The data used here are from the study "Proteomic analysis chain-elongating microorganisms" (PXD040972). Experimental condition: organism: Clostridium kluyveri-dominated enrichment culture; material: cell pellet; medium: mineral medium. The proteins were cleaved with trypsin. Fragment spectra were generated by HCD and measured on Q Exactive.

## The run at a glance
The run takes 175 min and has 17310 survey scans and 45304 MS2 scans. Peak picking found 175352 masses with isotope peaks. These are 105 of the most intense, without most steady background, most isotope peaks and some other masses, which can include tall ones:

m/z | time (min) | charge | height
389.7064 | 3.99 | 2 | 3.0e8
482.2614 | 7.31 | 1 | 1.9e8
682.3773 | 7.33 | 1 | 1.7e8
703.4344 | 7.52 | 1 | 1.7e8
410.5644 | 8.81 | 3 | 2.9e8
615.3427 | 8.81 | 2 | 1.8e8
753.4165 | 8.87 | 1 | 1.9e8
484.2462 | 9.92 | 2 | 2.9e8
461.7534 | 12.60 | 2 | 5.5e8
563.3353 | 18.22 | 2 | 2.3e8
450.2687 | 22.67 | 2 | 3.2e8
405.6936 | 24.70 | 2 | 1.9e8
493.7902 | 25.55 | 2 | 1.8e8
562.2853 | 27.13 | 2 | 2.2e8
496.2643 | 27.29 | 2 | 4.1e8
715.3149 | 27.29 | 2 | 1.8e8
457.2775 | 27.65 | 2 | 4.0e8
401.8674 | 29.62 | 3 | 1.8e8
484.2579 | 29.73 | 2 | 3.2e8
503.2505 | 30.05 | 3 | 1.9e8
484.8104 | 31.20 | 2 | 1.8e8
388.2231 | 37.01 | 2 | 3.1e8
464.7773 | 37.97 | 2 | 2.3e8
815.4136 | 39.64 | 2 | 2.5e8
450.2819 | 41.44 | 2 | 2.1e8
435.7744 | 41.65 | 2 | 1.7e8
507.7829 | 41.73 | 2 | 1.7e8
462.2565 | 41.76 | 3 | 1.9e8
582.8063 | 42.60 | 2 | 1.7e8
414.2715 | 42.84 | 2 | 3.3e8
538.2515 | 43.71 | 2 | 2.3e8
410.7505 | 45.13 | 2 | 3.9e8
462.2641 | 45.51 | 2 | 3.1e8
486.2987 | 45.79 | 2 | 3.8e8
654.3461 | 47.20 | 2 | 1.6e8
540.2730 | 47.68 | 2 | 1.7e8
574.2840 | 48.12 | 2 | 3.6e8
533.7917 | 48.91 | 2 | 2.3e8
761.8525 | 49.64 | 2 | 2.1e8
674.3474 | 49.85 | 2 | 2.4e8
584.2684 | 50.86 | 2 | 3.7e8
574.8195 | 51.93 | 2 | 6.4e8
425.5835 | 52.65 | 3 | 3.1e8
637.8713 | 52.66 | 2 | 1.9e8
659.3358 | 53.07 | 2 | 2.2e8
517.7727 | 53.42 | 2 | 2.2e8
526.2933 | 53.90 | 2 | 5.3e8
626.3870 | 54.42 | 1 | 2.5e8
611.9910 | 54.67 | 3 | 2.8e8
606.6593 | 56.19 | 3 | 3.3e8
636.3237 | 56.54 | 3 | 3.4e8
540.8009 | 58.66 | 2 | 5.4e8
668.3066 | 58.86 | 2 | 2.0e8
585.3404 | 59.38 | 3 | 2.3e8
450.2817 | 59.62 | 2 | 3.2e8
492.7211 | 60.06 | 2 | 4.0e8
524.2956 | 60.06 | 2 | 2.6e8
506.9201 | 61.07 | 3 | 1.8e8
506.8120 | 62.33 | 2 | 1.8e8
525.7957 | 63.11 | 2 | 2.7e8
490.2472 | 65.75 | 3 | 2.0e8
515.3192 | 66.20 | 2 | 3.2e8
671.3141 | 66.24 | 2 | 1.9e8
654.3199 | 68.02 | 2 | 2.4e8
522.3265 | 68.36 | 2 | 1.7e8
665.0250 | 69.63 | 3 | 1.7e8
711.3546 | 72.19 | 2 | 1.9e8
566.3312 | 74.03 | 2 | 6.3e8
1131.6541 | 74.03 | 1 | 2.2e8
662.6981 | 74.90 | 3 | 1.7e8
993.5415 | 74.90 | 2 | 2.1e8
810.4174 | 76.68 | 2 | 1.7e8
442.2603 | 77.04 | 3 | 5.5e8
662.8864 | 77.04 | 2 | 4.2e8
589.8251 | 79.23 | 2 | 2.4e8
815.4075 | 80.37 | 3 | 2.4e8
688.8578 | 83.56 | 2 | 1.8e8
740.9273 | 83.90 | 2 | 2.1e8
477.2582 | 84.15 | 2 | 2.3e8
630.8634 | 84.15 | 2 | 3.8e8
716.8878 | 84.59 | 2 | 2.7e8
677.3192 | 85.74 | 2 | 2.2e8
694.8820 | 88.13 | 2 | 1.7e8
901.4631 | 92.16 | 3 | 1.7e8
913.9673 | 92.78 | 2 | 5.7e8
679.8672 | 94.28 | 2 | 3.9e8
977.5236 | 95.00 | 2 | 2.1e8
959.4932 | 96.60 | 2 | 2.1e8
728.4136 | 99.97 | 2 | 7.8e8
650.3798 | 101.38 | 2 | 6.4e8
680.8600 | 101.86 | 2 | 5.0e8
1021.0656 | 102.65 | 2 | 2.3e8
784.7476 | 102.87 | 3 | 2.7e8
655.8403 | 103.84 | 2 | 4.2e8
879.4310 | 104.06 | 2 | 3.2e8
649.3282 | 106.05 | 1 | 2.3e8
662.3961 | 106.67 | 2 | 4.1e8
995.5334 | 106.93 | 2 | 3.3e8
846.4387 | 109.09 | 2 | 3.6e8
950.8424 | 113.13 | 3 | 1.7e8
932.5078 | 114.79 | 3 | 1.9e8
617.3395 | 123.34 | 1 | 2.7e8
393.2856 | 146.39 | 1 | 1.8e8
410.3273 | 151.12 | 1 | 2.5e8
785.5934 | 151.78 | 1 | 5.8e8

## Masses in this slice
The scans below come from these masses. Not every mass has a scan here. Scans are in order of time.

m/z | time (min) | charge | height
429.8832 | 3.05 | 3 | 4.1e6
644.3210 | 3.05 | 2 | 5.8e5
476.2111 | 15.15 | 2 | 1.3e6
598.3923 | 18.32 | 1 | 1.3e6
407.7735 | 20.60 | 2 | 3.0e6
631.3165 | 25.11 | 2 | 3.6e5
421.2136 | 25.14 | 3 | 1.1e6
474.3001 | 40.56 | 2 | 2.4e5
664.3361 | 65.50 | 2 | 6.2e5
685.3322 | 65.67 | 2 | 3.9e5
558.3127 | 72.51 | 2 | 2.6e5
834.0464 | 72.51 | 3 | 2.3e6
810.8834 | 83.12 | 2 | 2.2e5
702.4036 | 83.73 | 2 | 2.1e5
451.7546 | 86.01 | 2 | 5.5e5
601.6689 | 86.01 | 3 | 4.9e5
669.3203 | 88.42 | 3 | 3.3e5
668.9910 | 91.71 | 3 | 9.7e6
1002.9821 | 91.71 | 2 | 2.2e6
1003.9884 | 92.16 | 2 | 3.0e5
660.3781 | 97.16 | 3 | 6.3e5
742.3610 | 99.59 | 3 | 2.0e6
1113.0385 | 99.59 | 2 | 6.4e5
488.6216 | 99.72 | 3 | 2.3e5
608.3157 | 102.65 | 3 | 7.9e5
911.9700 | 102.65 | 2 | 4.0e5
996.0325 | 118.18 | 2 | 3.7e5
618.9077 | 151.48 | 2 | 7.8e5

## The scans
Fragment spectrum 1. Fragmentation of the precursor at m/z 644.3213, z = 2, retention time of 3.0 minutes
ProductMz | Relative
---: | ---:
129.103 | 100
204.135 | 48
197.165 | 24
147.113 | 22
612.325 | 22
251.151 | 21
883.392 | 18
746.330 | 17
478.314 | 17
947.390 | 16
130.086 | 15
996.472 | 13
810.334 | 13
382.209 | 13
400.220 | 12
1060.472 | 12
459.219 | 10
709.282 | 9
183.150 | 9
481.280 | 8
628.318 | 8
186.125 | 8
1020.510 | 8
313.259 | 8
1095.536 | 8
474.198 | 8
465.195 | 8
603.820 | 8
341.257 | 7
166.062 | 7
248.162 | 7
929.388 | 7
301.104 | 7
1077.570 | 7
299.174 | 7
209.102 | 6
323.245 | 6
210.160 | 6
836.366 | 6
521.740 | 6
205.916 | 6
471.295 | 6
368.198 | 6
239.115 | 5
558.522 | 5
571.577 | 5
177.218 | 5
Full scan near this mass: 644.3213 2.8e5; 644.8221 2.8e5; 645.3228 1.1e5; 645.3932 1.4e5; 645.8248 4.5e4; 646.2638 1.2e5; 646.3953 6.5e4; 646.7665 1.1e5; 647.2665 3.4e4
Best hit: KVLHTGEM(+15.99)GDGK (very strong)
Identified fragments: y1-H2O+ (129.10); y1-NH3+ (130.09); y1+ (147.11); y2-H2O+ (186.13); y2+ (204.14); b2-H2O+ (210.16); a3+ (313.26); b3-H2O+ (323.25); b3+ (341.26); y5-CH4SO+ (459.22); y9-H2O++ (465.20); y9++ (474.20); b4+ (478.31); y10-H2O++ (521.74); p-CH4SO++ (612.33); y7+ (709.28); y8-CH4SO+ (746.33); y8+ (810.33); y9-CH4SO+ (883.39); y9-H2O+ (929.39); y9+ (947.39); y10-CH4SO+ (996.47); b10-CH4SO+ (1020.51); y10+ (1060.47)

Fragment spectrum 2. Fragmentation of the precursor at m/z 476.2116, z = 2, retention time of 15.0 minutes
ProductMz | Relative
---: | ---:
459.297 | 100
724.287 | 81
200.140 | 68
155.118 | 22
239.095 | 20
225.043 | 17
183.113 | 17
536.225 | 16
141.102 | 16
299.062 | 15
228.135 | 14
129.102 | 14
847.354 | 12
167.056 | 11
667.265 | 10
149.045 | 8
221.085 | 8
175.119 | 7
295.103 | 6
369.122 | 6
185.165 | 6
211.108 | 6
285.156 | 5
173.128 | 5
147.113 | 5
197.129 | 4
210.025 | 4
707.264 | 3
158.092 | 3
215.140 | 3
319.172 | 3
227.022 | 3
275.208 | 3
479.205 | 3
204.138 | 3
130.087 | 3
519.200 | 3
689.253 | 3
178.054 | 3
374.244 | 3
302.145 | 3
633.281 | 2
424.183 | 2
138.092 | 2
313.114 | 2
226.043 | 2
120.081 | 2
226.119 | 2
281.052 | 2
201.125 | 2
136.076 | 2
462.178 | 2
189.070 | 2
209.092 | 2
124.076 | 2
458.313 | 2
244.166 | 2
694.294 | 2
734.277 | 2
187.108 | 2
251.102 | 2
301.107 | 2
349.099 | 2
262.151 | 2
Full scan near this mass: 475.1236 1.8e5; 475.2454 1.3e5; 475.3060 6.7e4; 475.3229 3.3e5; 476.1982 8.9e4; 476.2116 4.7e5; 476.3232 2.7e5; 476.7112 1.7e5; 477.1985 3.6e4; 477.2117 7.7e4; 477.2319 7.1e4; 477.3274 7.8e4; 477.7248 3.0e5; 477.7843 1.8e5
Best hit: NIGMGC(+57.02)GSR (very strong)
Identified fragments: y1-NH3+ (158.09); y1+ (175.12); a2+ (200.14); b2-NH3+ (211.11); b2+ (228.14); y2+ (262.15); b3+ (285.16); y3-NH3+ (302.15); y3+ (319.17); MGC(+57.02) internal (349.10); y4-NH3+ (462.18); y4+ (479.21); y5-NH3+ (519.20); y5+ (536.23); y6+ (667.27); y7-NH3+ (707.26); y7+ (724.29)

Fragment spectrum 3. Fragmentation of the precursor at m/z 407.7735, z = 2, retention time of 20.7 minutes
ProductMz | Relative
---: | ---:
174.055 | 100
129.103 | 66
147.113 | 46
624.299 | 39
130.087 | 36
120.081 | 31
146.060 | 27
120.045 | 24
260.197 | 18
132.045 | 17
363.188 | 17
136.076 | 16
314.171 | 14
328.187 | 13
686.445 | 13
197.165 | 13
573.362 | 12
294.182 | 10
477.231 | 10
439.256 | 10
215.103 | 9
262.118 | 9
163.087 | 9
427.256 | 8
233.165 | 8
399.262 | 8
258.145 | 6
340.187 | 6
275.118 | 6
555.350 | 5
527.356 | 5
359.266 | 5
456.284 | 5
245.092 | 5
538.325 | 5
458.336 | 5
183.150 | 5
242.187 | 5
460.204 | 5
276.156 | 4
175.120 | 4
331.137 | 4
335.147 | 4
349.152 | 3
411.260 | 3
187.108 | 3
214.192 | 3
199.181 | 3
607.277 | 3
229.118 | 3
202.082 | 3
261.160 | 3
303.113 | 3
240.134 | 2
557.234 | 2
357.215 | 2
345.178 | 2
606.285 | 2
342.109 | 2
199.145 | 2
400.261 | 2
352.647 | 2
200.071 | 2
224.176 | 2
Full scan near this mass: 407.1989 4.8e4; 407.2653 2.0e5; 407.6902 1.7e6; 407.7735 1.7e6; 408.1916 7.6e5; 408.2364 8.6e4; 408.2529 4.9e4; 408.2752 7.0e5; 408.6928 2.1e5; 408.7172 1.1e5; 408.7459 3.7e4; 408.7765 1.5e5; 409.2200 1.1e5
Best hit: KIDVVIK (very strong)
Identified fragments: y1-H2O+ (129.10); y1-NH3+ (130.09); y1+ (147.11); a2+ (214.19); b2-H2O+ (224.18); b2+ (242.19); y2+ (260.20); DVV internal (314.17); IDV internal (328.19); b3-NH3+ (340.19); b3+ (357.22); y3+ (359.27); p-NH3++ (399.26); IDVV internal (427.26); b4-NH3+ (439.26); b4+ (456.28); y4+ (458.34); a5+ (527.36); b5-NH3+ (538.33); b5+ (555.35); y5+ (573.36); y6+ (686.45)

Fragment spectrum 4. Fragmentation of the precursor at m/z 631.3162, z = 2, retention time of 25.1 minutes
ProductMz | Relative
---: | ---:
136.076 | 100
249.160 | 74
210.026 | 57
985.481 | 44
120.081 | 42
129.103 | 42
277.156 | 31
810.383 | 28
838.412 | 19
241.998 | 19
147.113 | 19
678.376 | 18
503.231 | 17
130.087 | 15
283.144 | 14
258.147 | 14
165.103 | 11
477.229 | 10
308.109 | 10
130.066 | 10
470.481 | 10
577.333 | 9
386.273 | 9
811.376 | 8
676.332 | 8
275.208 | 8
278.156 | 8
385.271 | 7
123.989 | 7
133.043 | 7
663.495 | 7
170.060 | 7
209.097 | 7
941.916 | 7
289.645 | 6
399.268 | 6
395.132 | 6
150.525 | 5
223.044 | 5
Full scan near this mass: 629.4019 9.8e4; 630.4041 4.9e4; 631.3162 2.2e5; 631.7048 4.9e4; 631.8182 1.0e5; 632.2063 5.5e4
Best hit: LYFC(+57.02)TSNTKK (very strong)
Identified fragments: imm(F) (120.08); y1-H2O+ (129.10); y1-NH3+ (130.09); imm(C(cam)) (133.04); imm(Y) (136.08); y1+ (147.11); a2+ (249.16); y2+ (275.21); b2+ (277.16); FC(+57.02) internal (308.11); y5+ (577.33); y6+ (678.38); y7+ (838.41); y8+ (985.48)

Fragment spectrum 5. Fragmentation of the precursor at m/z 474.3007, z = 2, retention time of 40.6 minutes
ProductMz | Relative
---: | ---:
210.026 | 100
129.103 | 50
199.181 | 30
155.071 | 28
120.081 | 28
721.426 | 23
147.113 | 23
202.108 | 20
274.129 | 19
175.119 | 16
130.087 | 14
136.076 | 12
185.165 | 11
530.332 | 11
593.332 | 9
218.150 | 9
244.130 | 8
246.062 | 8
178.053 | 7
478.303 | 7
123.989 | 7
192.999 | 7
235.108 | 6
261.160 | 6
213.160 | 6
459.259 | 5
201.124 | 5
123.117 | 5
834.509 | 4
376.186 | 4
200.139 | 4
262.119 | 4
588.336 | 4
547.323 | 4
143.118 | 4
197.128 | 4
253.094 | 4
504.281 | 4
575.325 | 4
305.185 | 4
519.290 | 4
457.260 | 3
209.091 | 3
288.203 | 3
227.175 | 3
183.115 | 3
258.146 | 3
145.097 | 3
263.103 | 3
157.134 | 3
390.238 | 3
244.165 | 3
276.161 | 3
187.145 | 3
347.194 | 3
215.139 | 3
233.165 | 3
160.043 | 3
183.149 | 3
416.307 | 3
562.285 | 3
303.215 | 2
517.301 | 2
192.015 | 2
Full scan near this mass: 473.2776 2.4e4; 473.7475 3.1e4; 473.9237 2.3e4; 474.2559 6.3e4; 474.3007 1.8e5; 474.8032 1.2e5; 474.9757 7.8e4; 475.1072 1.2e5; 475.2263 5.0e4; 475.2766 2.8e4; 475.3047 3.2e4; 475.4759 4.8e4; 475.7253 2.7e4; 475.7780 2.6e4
Best hit: LIKDFIAK (strong)
Identified fragments: imm(F) (120.08); y1-H2O+ (129.10); y1-NH3+ (130.09); y1+ (147.11); a2+ (199.18); y2-H2O+ (200.14); y2-NH3+ (201.12); y2+ (218.15); b2+ (227.18); DFI internal (376.19); y4+ (478.30); IKDF internal (504.28); y5-H2O+ (575.33); y5+ (593.33); y6+ (721.43); y7+ (834.51)

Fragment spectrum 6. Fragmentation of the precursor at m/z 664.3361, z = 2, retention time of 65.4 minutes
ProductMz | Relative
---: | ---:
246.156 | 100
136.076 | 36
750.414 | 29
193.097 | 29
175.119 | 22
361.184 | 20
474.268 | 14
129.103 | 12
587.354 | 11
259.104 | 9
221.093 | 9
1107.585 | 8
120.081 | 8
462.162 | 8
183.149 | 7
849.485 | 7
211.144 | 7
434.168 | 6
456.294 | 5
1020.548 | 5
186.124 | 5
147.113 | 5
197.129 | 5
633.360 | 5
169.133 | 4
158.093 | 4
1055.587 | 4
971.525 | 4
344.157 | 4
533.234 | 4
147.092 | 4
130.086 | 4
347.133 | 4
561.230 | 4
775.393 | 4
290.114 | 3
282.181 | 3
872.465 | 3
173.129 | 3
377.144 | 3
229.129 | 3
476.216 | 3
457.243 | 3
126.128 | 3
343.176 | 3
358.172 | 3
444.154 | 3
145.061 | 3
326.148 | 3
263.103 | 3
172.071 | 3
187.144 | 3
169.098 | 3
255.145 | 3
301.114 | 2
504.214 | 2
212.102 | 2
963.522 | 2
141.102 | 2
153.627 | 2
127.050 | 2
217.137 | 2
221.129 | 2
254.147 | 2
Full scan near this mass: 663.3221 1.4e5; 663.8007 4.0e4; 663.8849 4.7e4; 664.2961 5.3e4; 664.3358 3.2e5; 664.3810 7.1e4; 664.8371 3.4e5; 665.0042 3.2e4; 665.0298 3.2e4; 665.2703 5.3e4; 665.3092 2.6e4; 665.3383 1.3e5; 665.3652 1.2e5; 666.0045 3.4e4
Best hit: GYSGNVYIIN(+0.98)AR (very strong)
Identified fragments: SG-H2O internal (127.05); imm(Y) (136.08); SG internal (145.06); y1-NH3+ (158.09); GN internal (172.07); y1+ (175.12); a2+ (193.10); b2+ (221.09); y2-NH3+ (229.13); y2+ (246.16); SGN internal (259.10); b3-H2O+ (290.11); y3-H2O+ (343.18); y3-NH3+ (344.16); b4-H2O+ (347.13); SGNV internal (358.17); y3+ (361.18); y4-NH3+ (457.24); b5-NH3+ (462.16); y4+ (474.27); b6-NH3+ (561.23); y5+ (587.35); y6+ (750.41); y7+ (849.49); y8+ (963.52); y9+ (1020.55); y10+ (1107.59)

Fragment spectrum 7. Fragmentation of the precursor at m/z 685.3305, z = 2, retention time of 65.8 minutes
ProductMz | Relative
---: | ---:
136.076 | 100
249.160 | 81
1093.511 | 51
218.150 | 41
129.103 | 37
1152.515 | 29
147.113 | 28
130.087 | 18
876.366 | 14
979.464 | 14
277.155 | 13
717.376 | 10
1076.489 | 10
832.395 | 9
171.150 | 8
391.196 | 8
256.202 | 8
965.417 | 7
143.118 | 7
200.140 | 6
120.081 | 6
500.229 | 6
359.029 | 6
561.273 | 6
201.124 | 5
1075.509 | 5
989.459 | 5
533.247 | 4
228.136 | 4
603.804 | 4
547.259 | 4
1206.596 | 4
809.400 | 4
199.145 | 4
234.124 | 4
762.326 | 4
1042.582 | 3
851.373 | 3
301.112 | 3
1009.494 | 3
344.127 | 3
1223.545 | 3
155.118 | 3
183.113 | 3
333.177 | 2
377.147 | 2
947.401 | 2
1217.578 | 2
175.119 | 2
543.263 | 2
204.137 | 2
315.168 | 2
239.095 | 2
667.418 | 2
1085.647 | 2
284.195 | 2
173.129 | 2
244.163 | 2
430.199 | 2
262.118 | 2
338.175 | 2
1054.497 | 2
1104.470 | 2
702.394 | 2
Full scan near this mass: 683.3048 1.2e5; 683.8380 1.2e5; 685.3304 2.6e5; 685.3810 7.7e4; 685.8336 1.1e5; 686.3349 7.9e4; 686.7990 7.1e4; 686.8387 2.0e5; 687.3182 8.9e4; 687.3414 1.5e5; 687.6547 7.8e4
Best hit: YINFDRPMDAK (very strong)
Identified fragments: imm(F) (120.08); y1-H2O+ (129.10); y1-NH3+ (130.09); imm(Y) (136.08); y1+ (147.11); y2-H2O+ (200.14); y2-NH3+ (201.12); y2+ (218.15); IN internal (228.14); NF-CO internal (234.12); a2+ (249.16); NF internal (262.12); b2+ (277.16); y3-H2O+ (315.17); y3+ (333.18); PMD internal (344.13); NFD internal (377.15); b3+ (391.20); DRPM internal (500.23); NFDR internal (533.25); y5-H2O+ (543.26); y9++ (547.26); y5+ (561.27); y10++ (603.80); y6+ (717.38); b6+ (809.40); y7+ (832.40); y8+ (979.46); y9-H2O+ (1075.51); y9-NH3+ (1076.49); y9+ (1093.51); b9+ (1152.52); y10+ (1206.60); b10+ (1223.55)

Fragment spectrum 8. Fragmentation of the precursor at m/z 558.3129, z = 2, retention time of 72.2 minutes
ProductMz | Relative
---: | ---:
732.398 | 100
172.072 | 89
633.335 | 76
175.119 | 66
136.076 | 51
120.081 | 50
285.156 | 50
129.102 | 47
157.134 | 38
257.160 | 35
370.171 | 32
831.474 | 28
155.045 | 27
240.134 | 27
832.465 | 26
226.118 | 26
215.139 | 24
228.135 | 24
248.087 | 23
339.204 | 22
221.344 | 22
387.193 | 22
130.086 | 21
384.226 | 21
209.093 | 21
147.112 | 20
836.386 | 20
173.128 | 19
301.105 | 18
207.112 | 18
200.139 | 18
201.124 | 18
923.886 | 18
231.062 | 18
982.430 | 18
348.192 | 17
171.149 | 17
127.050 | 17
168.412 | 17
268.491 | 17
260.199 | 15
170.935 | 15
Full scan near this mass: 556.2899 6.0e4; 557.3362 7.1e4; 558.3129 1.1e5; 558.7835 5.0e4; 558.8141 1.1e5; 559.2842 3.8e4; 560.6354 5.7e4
Best hit: GNIVVVFPDR (very strong)
Identified fragments: imm(F) (120.08); b2-NH3+ (155.05); b2+ (172.07); y1+ (175.12); NI-CO internal (200.14); NI internal (228.14); a3+ (257.16); b3+ (285.16); y3-NH3+ (370.17); b4+ (384.23); y5+ (633.34); y6+ (732.40); y7+ (831.47)

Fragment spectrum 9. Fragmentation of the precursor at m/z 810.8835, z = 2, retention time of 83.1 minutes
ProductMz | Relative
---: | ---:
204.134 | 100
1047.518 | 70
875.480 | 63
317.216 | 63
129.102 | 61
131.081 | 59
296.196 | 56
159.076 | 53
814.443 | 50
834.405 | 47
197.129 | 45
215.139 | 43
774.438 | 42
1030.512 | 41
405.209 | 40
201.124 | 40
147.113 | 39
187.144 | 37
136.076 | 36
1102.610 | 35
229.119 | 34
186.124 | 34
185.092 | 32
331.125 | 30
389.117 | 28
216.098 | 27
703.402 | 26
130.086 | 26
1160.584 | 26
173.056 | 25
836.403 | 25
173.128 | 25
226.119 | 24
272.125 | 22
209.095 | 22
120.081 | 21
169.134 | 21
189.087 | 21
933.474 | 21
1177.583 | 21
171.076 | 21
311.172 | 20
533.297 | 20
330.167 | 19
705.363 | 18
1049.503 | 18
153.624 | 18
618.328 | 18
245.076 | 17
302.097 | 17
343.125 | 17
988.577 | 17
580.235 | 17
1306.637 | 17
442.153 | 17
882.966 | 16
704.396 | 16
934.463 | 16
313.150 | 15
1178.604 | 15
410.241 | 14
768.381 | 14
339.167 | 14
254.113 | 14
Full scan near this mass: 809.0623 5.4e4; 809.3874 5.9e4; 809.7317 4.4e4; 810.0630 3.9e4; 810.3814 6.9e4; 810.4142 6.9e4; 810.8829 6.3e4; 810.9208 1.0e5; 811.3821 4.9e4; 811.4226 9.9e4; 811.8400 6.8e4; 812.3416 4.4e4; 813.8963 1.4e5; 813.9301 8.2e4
Best hit: SAGDEINVEC(+57.02)DLIGK via the M+1 peak (very strong)
Identified fragments: y1-H2O+ (129.10); y1-NH3+ (130.09); a2+ (131.08); y1+ (147.11); b2+ (159.08); y2-H2O+ (186.12); y2+ (204.13); b3+ (216.10); GDE internal (302.10); y3+ (317.22); b4+ (331.13); b5-H2O+ (442.15); y6+ (705.36); y7+ (834.41); y8+ (933.47); y9+ (1047.52)

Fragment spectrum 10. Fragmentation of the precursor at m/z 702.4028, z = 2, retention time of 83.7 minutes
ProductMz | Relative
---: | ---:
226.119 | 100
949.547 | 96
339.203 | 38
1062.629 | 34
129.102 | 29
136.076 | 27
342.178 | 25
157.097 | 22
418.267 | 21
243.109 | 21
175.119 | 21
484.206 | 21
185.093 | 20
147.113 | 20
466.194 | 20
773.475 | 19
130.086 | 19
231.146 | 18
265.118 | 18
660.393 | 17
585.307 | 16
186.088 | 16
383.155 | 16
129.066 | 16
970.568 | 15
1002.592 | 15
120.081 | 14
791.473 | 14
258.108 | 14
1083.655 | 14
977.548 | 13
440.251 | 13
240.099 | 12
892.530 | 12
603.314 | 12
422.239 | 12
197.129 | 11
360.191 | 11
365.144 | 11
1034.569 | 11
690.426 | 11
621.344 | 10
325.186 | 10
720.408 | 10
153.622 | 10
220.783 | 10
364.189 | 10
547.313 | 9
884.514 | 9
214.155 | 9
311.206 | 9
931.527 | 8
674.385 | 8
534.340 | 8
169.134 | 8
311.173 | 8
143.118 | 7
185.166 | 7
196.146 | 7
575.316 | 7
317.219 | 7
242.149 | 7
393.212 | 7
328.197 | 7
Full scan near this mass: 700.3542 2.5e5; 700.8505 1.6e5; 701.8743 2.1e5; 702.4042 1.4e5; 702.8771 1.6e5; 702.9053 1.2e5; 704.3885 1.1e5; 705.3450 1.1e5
Best hit: not identified

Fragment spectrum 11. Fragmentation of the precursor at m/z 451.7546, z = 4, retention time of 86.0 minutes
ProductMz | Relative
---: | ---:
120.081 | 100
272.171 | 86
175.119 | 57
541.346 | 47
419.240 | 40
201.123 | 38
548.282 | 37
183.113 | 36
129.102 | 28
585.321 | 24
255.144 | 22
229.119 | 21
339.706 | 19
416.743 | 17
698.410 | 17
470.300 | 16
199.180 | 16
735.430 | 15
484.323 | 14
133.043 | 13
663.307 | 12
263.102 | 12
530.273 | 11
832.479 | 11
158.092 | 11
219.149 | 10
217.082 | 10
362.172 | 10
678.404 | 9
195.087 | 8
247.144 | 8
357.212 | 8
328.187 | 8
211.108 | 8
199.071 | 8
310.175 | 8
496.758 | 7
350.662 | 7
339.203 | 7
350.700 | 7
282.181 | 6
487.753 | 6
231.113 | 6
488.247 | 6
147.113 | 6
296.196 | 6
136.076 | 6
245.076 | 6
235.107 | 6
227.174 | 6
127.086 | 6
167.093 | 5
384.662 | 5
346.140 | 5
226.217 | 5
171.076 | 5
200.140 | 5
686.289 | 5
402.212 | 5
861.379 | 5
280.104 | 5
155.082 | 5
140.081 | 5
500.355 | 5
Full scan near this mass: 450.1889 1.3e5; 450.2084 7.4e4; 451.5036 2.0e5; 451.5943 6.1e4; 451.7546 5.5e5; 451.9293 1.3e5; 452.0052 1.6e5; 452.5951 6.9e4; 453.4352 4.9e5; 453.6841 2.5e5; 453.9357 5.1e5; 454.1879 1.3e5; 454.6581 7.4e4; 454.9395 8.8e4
Best hit: DLKIDIIC(+57.02)PGHGPVLR via the M+1 peak (very strong)
Identified fragments: imm(C(cam)) (133.04); y1-NH3+ (158.09); y1+ (175.12); a2+ (201.12); b2-H2O+ (211.11); b2+ (229.12); b3-H2O+ (339.20); y6++ (339.71); b3+ (357.21); y8++ (416.74); b4+ (470.30); y4+ (484.32); y9-NH3++ (488.25); y9++ (496.76); y5+ (541.35); b5+ (585.32); y6+ (678.40); b6+ (698.41); y7+ (735.43); y8+ (832.48)

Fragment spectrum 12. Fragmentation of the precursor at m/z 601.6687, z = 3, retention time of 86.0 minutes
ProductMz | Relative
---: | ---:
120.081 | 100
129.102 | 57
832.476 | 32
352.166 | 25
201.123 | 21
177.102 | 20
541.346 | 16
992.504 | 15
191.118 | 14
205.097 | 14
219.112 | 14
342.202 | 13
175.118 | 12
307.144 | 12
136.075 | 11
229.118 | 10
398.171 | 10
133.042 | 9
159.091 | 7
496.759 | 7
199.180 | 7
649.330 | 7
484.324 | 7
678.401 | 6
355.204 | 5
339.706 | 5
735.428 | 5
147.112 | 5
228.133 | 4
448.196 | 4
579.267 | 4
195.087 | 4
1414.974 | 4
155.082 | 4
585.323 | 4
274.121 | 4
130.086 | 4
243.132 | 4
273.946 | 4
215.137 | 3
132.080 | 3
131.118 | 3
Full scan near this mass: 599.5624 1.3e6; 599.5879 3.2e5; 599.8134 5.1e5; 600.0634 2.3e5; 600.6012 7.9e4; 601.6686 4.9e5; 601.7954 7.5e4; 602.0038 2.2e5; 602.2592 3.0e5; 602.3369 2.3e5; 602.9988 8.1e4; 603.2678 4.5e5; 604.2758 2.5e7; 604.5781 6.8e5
Best hit: DLKIDIIC(+57.02)PGHGPVLR (very strong)
Identified fragments: imm(C(cam)) (133.04); y1+ (175.12); a2+ (201.12); b2+ (229.12); y6++ (339.71); IDI internal (342.20); y4+ (484.32); y9++ (496.76); y5+ (541.35); b5+ (585.32); y6+ (678.40); y7+ (735.43); y8+ (832.48); y9+ (992.50)

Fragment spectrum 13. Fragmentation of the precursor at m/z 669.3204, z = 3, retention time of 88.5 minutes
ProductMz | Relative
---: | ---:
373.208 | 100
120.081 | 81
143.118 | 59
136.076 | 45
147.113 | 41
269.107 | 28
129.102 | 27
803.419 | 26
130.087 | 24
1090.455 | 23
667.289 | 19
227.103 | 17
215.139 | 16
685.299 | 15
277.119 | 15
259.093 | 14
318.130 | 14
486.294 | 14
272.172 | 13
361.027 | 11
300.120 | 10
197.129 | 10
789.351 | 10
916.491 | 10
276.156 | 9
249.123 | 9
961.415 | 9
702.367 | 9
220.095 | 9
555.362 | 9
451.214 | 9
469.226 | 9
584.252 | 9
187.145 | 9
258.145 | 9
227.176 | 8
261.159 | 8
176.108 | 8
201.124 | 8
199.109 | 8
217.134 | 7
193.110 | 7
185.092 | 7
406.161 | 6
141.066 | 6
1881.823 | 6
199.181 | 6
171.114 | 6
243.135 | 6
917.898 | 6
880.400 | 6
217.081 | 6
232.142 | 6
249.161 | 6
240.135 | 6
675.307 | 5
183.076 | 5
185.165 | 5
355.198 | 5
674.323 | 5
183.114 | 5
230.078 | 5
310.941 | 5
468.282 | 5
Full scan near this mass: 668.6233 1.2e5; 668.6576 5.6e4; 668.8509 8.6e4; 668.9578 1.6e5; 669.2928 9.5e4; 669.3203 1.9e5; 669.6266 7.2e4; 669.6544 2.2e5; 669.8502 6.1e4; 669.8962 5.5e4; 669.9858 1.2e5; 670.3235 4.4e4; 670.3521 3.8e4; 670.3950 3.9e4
Best hit: HMTVN(+0.98)TFEEITTDIPEK (very strong)
Identified fragments: imm(F) (120.08); y1-H2O+ (129.10); y1-NH3+ (130.09); y1+ (147.11); TV-H2O internal (183.11); IT-CO internal (187.15); IT-H2O internal (197.13); PE-CO internal (199.11); TV internal (201.12); IT internal (215.14); N(+0.98)T internal (217.08); PE internal (227.10); EI internal (243.14); TF internal (249.12); y2-H2O+ (258.15); EE internal (259.09); b2+ (269.11); y2+ (276.16); FE internal (277.12); TTD-H2O internal (300.12); TTD internal (318.13); y3-H2O+ (355.20); y3+ (373.21); FEE internal (406.16); b4-H2O+ (451.21); y4-H2O+ (468.28); b4+ (469.23); y4+ (486.29); b5+ (584.25); b6-H2O+ (667.29); b6+ (685.30); y6+ (702.37); y7+ (803.42); y8+ (916.49); b8+ (961.42); b9+ (1090.46)

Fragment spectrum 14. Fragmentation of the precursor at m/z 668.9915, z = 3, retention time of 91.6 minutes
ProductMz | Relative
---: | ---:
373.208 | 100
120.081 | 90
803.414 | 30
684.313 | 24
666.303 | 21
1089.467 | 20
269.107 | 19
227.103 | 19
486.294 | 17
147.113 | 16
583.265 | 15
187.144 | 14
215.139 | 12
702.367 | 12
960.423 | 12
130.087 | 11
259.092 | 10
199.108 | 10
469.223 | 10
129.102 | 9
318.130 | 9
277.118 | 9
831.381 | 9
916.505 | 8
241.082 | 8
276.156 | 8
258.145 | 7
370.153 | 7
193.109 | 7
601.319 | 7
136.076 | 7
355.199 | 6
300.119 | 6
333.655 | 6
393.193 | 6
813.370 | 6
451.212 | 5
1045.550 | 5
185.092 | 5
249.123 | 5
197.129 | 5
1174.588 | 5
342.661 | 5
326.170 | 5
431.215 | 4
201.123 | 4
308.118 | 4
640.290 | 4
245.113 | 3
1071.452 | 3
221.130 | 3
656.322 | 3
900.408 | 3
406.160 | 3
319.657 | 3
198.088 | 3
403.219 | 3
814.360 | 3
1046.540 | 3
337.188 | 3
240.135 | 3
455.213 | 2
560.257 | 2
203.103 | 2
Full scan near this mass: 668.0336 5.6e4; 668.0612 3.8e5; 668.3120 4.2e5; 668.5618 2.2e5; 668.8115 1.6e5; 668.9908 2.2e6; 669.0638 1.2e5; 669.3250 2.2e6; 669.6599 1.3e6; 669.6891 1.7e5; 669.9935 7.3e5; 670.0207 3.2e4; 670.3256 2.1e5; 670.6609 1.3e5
Compared with scan 13, the neutral mass is about 0.99 Da lighter. Recurring here: that scan's b4+, y1+, y2+, y3+, y4+, y6+, y7+ and y8+. Shifted by that mass: scan 13's b5+ to 583.27, b6+ to 684.31, b8+ to 960.42, b9+ to 1089.47.
Best hit: HMTVNTFEEITTDIPEK (very strong)
Identified fragments: imm(F) (120.08); y1-H2O+ (129.10); y1-NH3+ (130.09); y1+ (147.11); TT-H2O internal (185.09); IT-CO internal (187.14); IT-H2O internal (197.13); PE-CO internal (199.11); TV internal (201.12); TT internal (203.10); IT internal (215.14); TF-CO internal (221.13); PE internal (227.10); EE-H2O internal (241.08); TF internal (249.12); y2-H2O+ (258.15); EE internal (259.09); b2+ (269.11); y2+ (276.16); FE internal (277.12); TTD-H2O internal (300.12); TTD internal (318.13); DIP internal (326.17); b6-H2O++ (333.66); b6++ (342.66); y3-H2O+ (355.20); b3+ (370.15); y3+ (373.21); FEE internal (406.16); ITTD internal (431.22); b4-H2O+ (451.21); DIPE internal (455.21); b4+ (469.22); y4+ (486.29); b5+ (583.27); y5+ (601.32); a6+ (656.32); b6-H2O+ (666.30); b6+ (684.31); y6+ (702.37); y7+ (803.41); b7-H2O+ (813.37); b7-NH3+ (814.36); b7+ (831.38); y8+ (916.51); b8+ (960.42); y9+ (1045.55); b9-H2O+ (1071.45); b9+ (1089.47); y10+ (1174.59)

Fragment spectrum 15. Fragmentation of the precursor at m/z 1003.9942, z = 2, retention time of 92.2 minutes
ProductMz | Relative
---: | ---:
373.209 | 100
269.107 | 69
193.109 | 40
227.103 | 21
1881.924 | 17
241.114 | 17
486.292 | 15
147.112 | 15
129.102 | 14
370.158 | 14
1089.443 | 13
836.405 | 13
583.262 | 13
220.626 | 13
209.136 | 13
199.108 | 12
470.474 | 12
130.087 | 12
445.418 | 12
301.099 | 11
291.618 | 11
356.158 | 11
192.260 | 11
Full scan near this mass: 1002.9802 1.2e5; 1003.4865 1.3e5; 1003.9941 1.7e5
Best hit: HMTVNTFEEITTDIPEK via the M+2 peak (strong)
Identified fragments: y1-H2O+ (129.10); y1-NH3+ (130.09); y1+ (147.11); PE-CO internal (199.11); PE internal (227.10); a2+ (241.11); b2+ (269.11); b3+ (370.16); y3+ (373.21); y4+ (486.29); b5+ (583.26)

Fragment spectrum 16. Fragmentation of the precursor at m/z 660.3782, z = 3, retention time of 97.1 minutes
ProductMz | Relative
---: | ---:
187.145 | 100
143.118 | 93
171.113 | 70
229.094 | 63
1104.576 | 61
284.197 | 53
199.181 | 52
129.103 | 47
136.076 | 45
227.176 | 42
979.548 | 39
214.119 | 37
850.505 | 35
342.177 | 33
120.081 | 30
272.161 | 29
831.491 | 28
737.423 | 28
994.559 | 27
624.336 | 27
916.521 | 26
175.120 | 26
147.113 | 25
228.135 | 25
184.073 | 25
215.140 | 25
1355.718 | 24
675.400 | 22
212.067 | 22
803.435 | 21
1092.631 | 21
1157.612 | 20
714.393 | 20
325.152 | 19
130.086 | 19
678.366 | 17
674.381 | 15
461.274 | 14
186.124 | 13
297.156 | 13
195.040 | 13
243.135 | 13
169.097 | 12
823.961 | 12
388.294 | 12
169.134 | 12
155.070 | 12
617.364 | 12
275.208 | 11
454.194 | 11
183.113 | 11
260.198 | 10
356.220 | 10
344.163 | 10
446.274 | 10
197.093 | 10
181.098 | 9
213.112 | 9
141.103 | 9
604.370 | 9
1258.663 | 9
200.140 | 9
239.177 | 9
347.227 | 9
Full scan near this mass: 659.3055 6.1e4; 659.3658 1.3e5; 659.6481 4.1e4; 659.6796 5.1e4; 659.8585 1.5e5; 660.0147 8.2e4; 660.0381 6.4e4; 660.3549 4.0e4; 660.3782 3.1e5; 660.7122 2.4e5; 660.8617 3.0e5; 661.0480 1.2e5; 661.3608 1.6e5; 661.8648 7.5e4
Best hit: AVLIINPTYYGVATDIKK (very strong)
Identified fragments: y1-H2O+ (129.10); y1-NH3+ (130.09); imm(Y) (136.08); a2+ (143.12); y1+ (147.11); b2+ (171.11); GVA internal (228.14); VAT internal (272.16); y2+ (275.21); b3+ (284.20); y3+ (388.29); y5+ (604.37); y6+ (675.40); y12++ (678.37); y8+ (831.49); y9+ (994.56); y10+ (1157.61); y11+ (1258.66); y12+ (1355.72)

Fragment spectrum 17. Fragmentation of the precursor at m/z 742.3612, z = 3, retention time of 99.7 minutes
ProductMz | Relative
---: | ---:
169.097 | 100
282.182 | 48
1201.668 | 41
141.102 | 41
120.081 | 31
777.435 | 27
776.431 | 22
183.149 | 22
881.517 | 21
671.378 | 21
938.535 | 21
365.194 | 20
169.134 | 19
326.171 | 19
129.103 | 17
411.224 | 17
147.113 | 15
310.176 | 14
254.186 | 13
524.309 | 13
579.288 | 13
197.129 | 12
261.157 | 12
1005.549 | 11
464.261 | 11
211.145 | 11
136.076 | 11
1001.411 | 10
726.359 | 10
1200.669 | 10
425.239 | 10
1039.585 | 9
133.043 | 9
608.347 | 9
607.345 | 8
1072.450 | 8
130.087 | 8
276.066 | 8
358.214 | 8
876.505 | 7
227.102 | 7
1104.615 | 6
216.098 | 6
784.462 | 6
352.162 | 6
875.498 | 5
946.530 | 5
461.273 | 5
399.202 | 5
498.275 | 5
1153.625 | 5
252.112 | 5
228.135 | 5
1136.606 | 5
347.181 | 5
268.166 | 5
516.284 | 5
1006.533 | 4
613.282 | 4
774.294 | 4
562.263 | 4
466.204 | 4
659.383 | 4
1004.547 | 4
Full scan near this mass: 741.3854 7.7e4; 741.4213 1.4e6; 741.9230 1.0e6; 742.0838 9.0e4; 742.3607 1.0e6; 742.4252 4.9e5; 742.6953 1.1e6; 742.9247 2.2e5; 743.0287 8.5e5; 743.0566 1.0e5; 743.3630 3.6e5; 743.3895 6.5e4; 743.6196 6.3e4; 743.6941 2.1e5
Best hit: INHVDFC(+57.02)DANTGPIFLTYK (very strong)
Identified fragments: imm(F) (120.08); y1-H2O+ (129.10); y1-NH3+ (130.09); imm(C(cam)) (133.04); imm(Y) (136.08); y1+ (147.11); b2+ (228.14); GPI internal (268.17); y2+ (310.18); b3-H2O+ (347.18); HVD internal (352.16); PIF internal (358.21); b3+ (365.19); y3+ (411.22); b4+ (464.26); NHVD internal (466.20); y4+ (524.31); b5-NH3+ (562.26); b5+ (579.29); y5+ (671.38); b6+ (726.36); y6+ (784.46); y7+ (881.52); y8+ (938.54); b8+ (1001.41); y9+ (1039.59); b9+ (1072.45); y10-NH3+ (1136.61); y10+ (1153.63)

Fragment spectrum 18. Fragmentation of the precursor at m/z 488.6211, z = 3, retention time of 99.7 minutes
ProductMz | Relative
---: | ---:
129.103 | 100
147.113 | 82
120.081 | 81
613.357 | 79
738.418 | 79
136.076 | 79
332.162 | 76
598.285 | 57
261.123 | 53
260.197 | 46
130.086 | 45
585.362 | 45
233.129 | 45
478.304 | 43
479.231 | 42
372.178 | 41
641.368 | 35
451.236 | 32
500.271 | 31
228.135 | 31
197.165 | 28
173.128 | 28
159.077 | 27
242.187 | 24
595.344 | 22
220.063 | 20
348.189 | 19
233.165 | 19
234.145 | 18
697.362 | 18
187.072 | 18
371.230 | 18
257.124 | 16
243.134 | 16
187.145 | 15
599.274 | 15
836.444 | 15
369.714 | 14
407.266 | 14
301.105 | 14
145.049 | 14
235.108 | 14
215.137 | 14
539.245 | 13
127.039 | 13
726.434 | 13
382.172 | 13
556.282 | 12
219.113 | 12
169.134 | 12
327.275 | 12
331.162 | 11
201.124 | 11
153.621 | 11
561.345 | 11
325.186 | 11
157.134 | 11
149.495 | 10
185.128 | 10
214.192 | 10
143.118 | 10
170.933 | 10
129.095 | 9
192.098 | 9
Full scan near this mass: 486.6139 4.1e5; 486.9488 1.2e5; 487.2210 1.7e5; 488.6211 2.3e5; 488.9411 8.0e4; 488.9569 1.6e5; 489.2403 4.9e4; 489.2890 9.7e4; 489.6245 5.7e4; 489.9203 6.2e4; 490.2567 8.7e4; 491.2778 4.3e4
Best hit: KLEEILPYAFIK (very strong)
Identified fragments: imm(F) (120.08); y1-H2O+ (129.10); y1-NH3+ (130.09); imm(Y) (136.08); y1+ (147.11); a2+ (214.19); LE-CO internal (215.14); AF internal (219.11); PY-CO internal (233.13); YA internal (235.11); b2+ (242.19); LE internal (243.13); y2+ (260.20); PY internal (261.12); PYA internal (332.16); y6++ (369.71); b3+ (371.23); LEE internal (372.18); y3+ (407.27); y4+ (478.30); PYAF internal (479.23); b4+ (500.27); a5+ (585.36); b5-H2O+ (595.34); b5+ (613.36); y5+ (641.37); b6+ (726.43); y6+ (738.42)

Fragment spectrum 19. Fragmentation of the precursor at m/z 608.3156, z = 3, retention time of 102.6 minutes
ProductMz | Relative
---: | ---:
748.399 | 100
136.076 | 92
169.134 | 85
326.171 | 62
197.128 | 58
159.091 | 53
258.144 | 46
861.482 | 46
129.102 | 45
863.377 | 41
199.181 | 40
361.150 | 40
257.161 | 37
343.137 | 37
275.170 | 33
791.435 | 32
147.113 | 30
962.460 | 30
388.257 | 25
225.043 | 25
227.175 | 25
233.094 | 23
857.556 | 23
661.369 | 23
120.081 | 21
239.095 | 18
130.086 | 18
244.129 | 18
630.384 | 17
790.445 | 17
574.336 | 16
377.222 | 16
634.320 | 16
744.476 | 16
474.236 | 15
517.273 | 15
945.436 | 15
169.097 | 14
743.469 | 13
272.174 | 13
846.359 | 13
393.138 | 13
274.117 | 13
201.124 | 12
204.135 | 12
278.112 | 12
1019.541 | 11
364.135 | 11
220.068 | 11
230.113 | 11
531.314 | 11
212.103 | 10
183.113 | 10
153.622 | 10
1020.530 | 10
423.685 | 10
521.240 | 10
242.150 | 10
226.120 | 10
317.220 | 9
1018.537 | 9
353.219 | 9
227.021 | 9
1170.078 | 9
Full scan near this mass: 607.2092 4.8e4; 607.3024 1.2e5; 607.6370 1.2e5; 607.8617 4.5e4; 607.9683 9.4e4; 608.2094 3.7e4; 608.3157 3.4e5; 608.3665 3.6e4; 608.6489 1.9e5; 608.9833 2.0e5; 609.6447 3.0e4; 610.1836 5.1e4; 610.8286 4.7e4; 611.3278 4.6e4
Best hit: YNDKIDNVISSWIQK (very strong)
Identified fragments: y1-H2O+ (129.10); y1-NH3+ (130.09); imm(Y) (136.08); y1+ (147.11); imm(W) (159.09); IS-H2O internal (183.11); IS internal (201.12); IQ internal (242.15); DK internal (244.13); y2-H2O+ (257.16); y2-NH3+ (258.14); SW internal (274.12); y2+ (275.17); b2+ (278.11); SSW-H2O internal (343.14); SSW internal (361.15); y3+ (388.26); b3+ (393.14); b7-NH3++ (423.69); ISSW internal (474.24); b4+ (521.24); y4+ (574.34); b5+ (634.32); y5+ (661.37); y6+ (748.40); b7-NH3+ (846.36); y7+ (861.48); b7+ (863.38); b8-NH3+ (945.44); b8+ (962.46)

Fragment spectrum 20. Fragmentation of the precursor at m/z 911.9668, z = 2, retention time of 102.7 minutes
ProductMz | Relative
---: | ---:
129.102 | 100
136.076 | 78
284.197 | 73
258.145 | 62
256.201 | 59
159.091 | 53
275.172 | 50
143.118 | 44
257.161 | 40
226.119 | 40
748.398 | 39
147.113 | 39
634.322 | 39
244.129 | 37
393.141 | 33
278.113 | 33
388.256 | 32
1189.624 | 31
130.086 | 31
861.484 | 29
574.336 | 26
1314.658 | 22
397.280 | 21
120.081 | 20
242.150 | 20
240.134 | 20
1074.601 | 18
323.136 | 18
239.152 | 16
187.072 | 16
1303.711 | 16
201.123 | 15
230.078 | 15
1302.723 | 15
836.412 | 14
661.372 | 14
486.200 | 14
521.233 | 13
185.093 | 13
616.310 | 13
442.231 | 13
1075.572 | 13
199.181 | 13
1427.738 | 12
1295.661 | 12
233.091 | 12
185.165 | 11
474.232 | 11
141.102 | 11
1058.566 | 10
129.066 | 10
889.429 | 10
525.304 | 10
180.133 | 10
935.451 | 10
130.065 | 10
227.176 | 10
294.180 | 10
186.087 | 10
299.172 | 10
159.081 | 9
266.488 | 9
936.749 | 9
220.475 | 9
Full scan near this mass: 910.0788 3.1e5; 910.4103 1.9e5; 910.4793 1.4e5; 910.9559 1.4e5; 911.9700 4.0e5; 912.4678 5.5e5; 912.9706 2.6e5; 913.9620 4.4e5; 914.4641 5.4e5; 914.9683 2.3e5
Same neutral mass as scan 19, in a different charge state and at about the same time. The peaks in common include that scan's b5+, y1+, y2+, y3+, y4+, y5+, y6+ and y7+.
Best hit: YNDKIDNVISSWIQK (very strong)
Identified fragments: y1-H2O+ (129.10); y1-NH3+ (130.09); imm(Y) (136.08); y1+ (147.11); imm(W) (159.09); IS internal (201.12); ND internal (230.08); IQ internal (242.15); DK internal (244.13); y2-H2O+ (257.16); y2-NH3+ (258.15); y2+ (275.17); b2+ (278.11); y3+ (388.26); b3+ (393.14); IDNV internal (442.23); ISSW internal (474.23); b4+ (521.23); y4+ (574.34); b5-H2O+ (616.31); b5+ (634.32); y5+ (661.37); y6+ (748.40); y7+ (861.48); y9+ (1074.60); y10+ (1189.62)

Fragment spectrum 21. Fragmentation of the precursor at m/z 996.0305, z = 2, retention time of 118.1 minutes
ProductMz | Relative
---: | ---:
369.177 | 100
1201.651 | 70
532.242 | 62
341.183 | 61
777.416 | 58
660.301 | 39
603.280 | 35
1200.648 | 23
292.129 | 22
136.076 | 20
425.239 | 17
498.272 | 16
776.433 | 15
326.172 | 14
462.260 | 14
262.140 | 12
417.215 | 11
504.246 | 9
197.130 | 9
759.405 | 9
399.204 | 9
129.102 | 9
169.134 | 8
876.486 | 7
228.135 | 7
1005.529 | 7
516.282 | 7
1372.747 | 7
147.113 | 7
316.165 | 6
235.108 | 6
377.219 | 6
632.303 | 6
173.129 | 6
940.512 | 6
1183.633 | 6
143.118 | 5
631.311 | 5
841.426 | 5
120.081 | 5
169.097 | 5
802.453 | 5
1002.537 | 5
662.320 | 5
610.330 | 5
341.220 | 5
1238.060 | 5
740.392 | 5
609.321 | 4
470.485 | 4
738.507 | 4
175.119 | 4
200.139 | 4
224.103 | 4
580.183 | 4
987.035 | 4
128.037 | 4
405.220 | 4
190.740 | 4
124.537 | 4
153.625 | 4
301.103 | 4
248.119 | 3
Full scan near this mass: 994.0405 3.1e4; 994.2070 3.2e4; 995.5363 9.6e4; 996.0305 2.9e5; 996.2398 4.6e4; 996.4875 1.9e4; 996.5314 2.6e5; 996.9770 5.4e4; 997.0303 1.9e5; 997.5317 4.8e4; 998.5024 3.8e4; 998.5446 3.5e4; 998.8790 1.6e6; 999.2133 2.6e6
Best hit: unassigned

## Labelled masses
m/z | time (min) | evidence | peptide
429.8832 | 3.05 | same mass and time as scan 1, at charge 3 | KVLHTGEM(+15.99)GDGK
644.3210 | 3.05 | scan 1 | KVLHTGEM(+15.99)GDGK
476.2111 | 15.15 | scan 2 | NIGMGC(+57.02)GSR
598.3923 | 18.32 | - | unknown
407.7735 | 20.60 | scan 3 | KIDVVIK
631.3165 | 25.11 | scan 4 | LYFC(+57.02)TSNTKK
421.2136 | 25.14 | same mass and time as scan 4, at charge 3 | LYFC(+57.02)TSNTKK
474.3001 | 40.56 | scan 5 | LIKDFIAK
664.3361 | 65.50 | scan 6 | GYSGNVYIIN(+0.98)AR
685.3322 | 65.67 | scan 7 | YINFDRPMDAK
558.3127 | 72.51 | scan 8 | GNIVVVFPDR
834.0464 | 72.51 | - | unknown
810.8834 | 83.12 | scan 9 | SAGDEINVEC(+57.02)DLIGK via the M+1 peak
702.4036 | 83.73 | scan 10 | unknown
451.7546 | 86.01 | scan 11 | DLKIDIIC(+57.02)PGHGPVLR via the M+1 peak
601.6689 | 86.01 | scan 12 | DLKIDIIC(+57.02)PGHGPVLR
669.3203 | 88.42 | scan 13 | HMTVN(+0.98)TFEEITTDIPEK
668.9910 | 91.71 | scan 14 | HMTVNTFEEITTDIPEK
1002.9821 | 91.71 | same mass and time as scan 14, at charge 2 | HMTVNTFEEITTDIPEK
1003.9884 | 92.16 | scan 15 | HMTVNTFEEITTDIPEK via the M+2 peak
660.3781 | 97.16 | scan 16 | AVLIINPTYYGVATDIKK
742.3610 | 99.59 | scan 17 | INHVDFC(+57.02)DANTGPIFLTYK
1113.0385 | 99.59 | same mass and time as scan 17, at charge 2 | INHVDFC(+57.02)DANTGPIFLTYK
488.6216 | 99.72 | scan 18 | KLEEILPYAFIK
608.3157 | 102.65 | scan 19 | YNDKIDNVISSWIQK
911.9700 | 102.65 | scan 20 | YNDKIDNVISSWIQK
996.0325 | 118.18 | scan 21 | unknown
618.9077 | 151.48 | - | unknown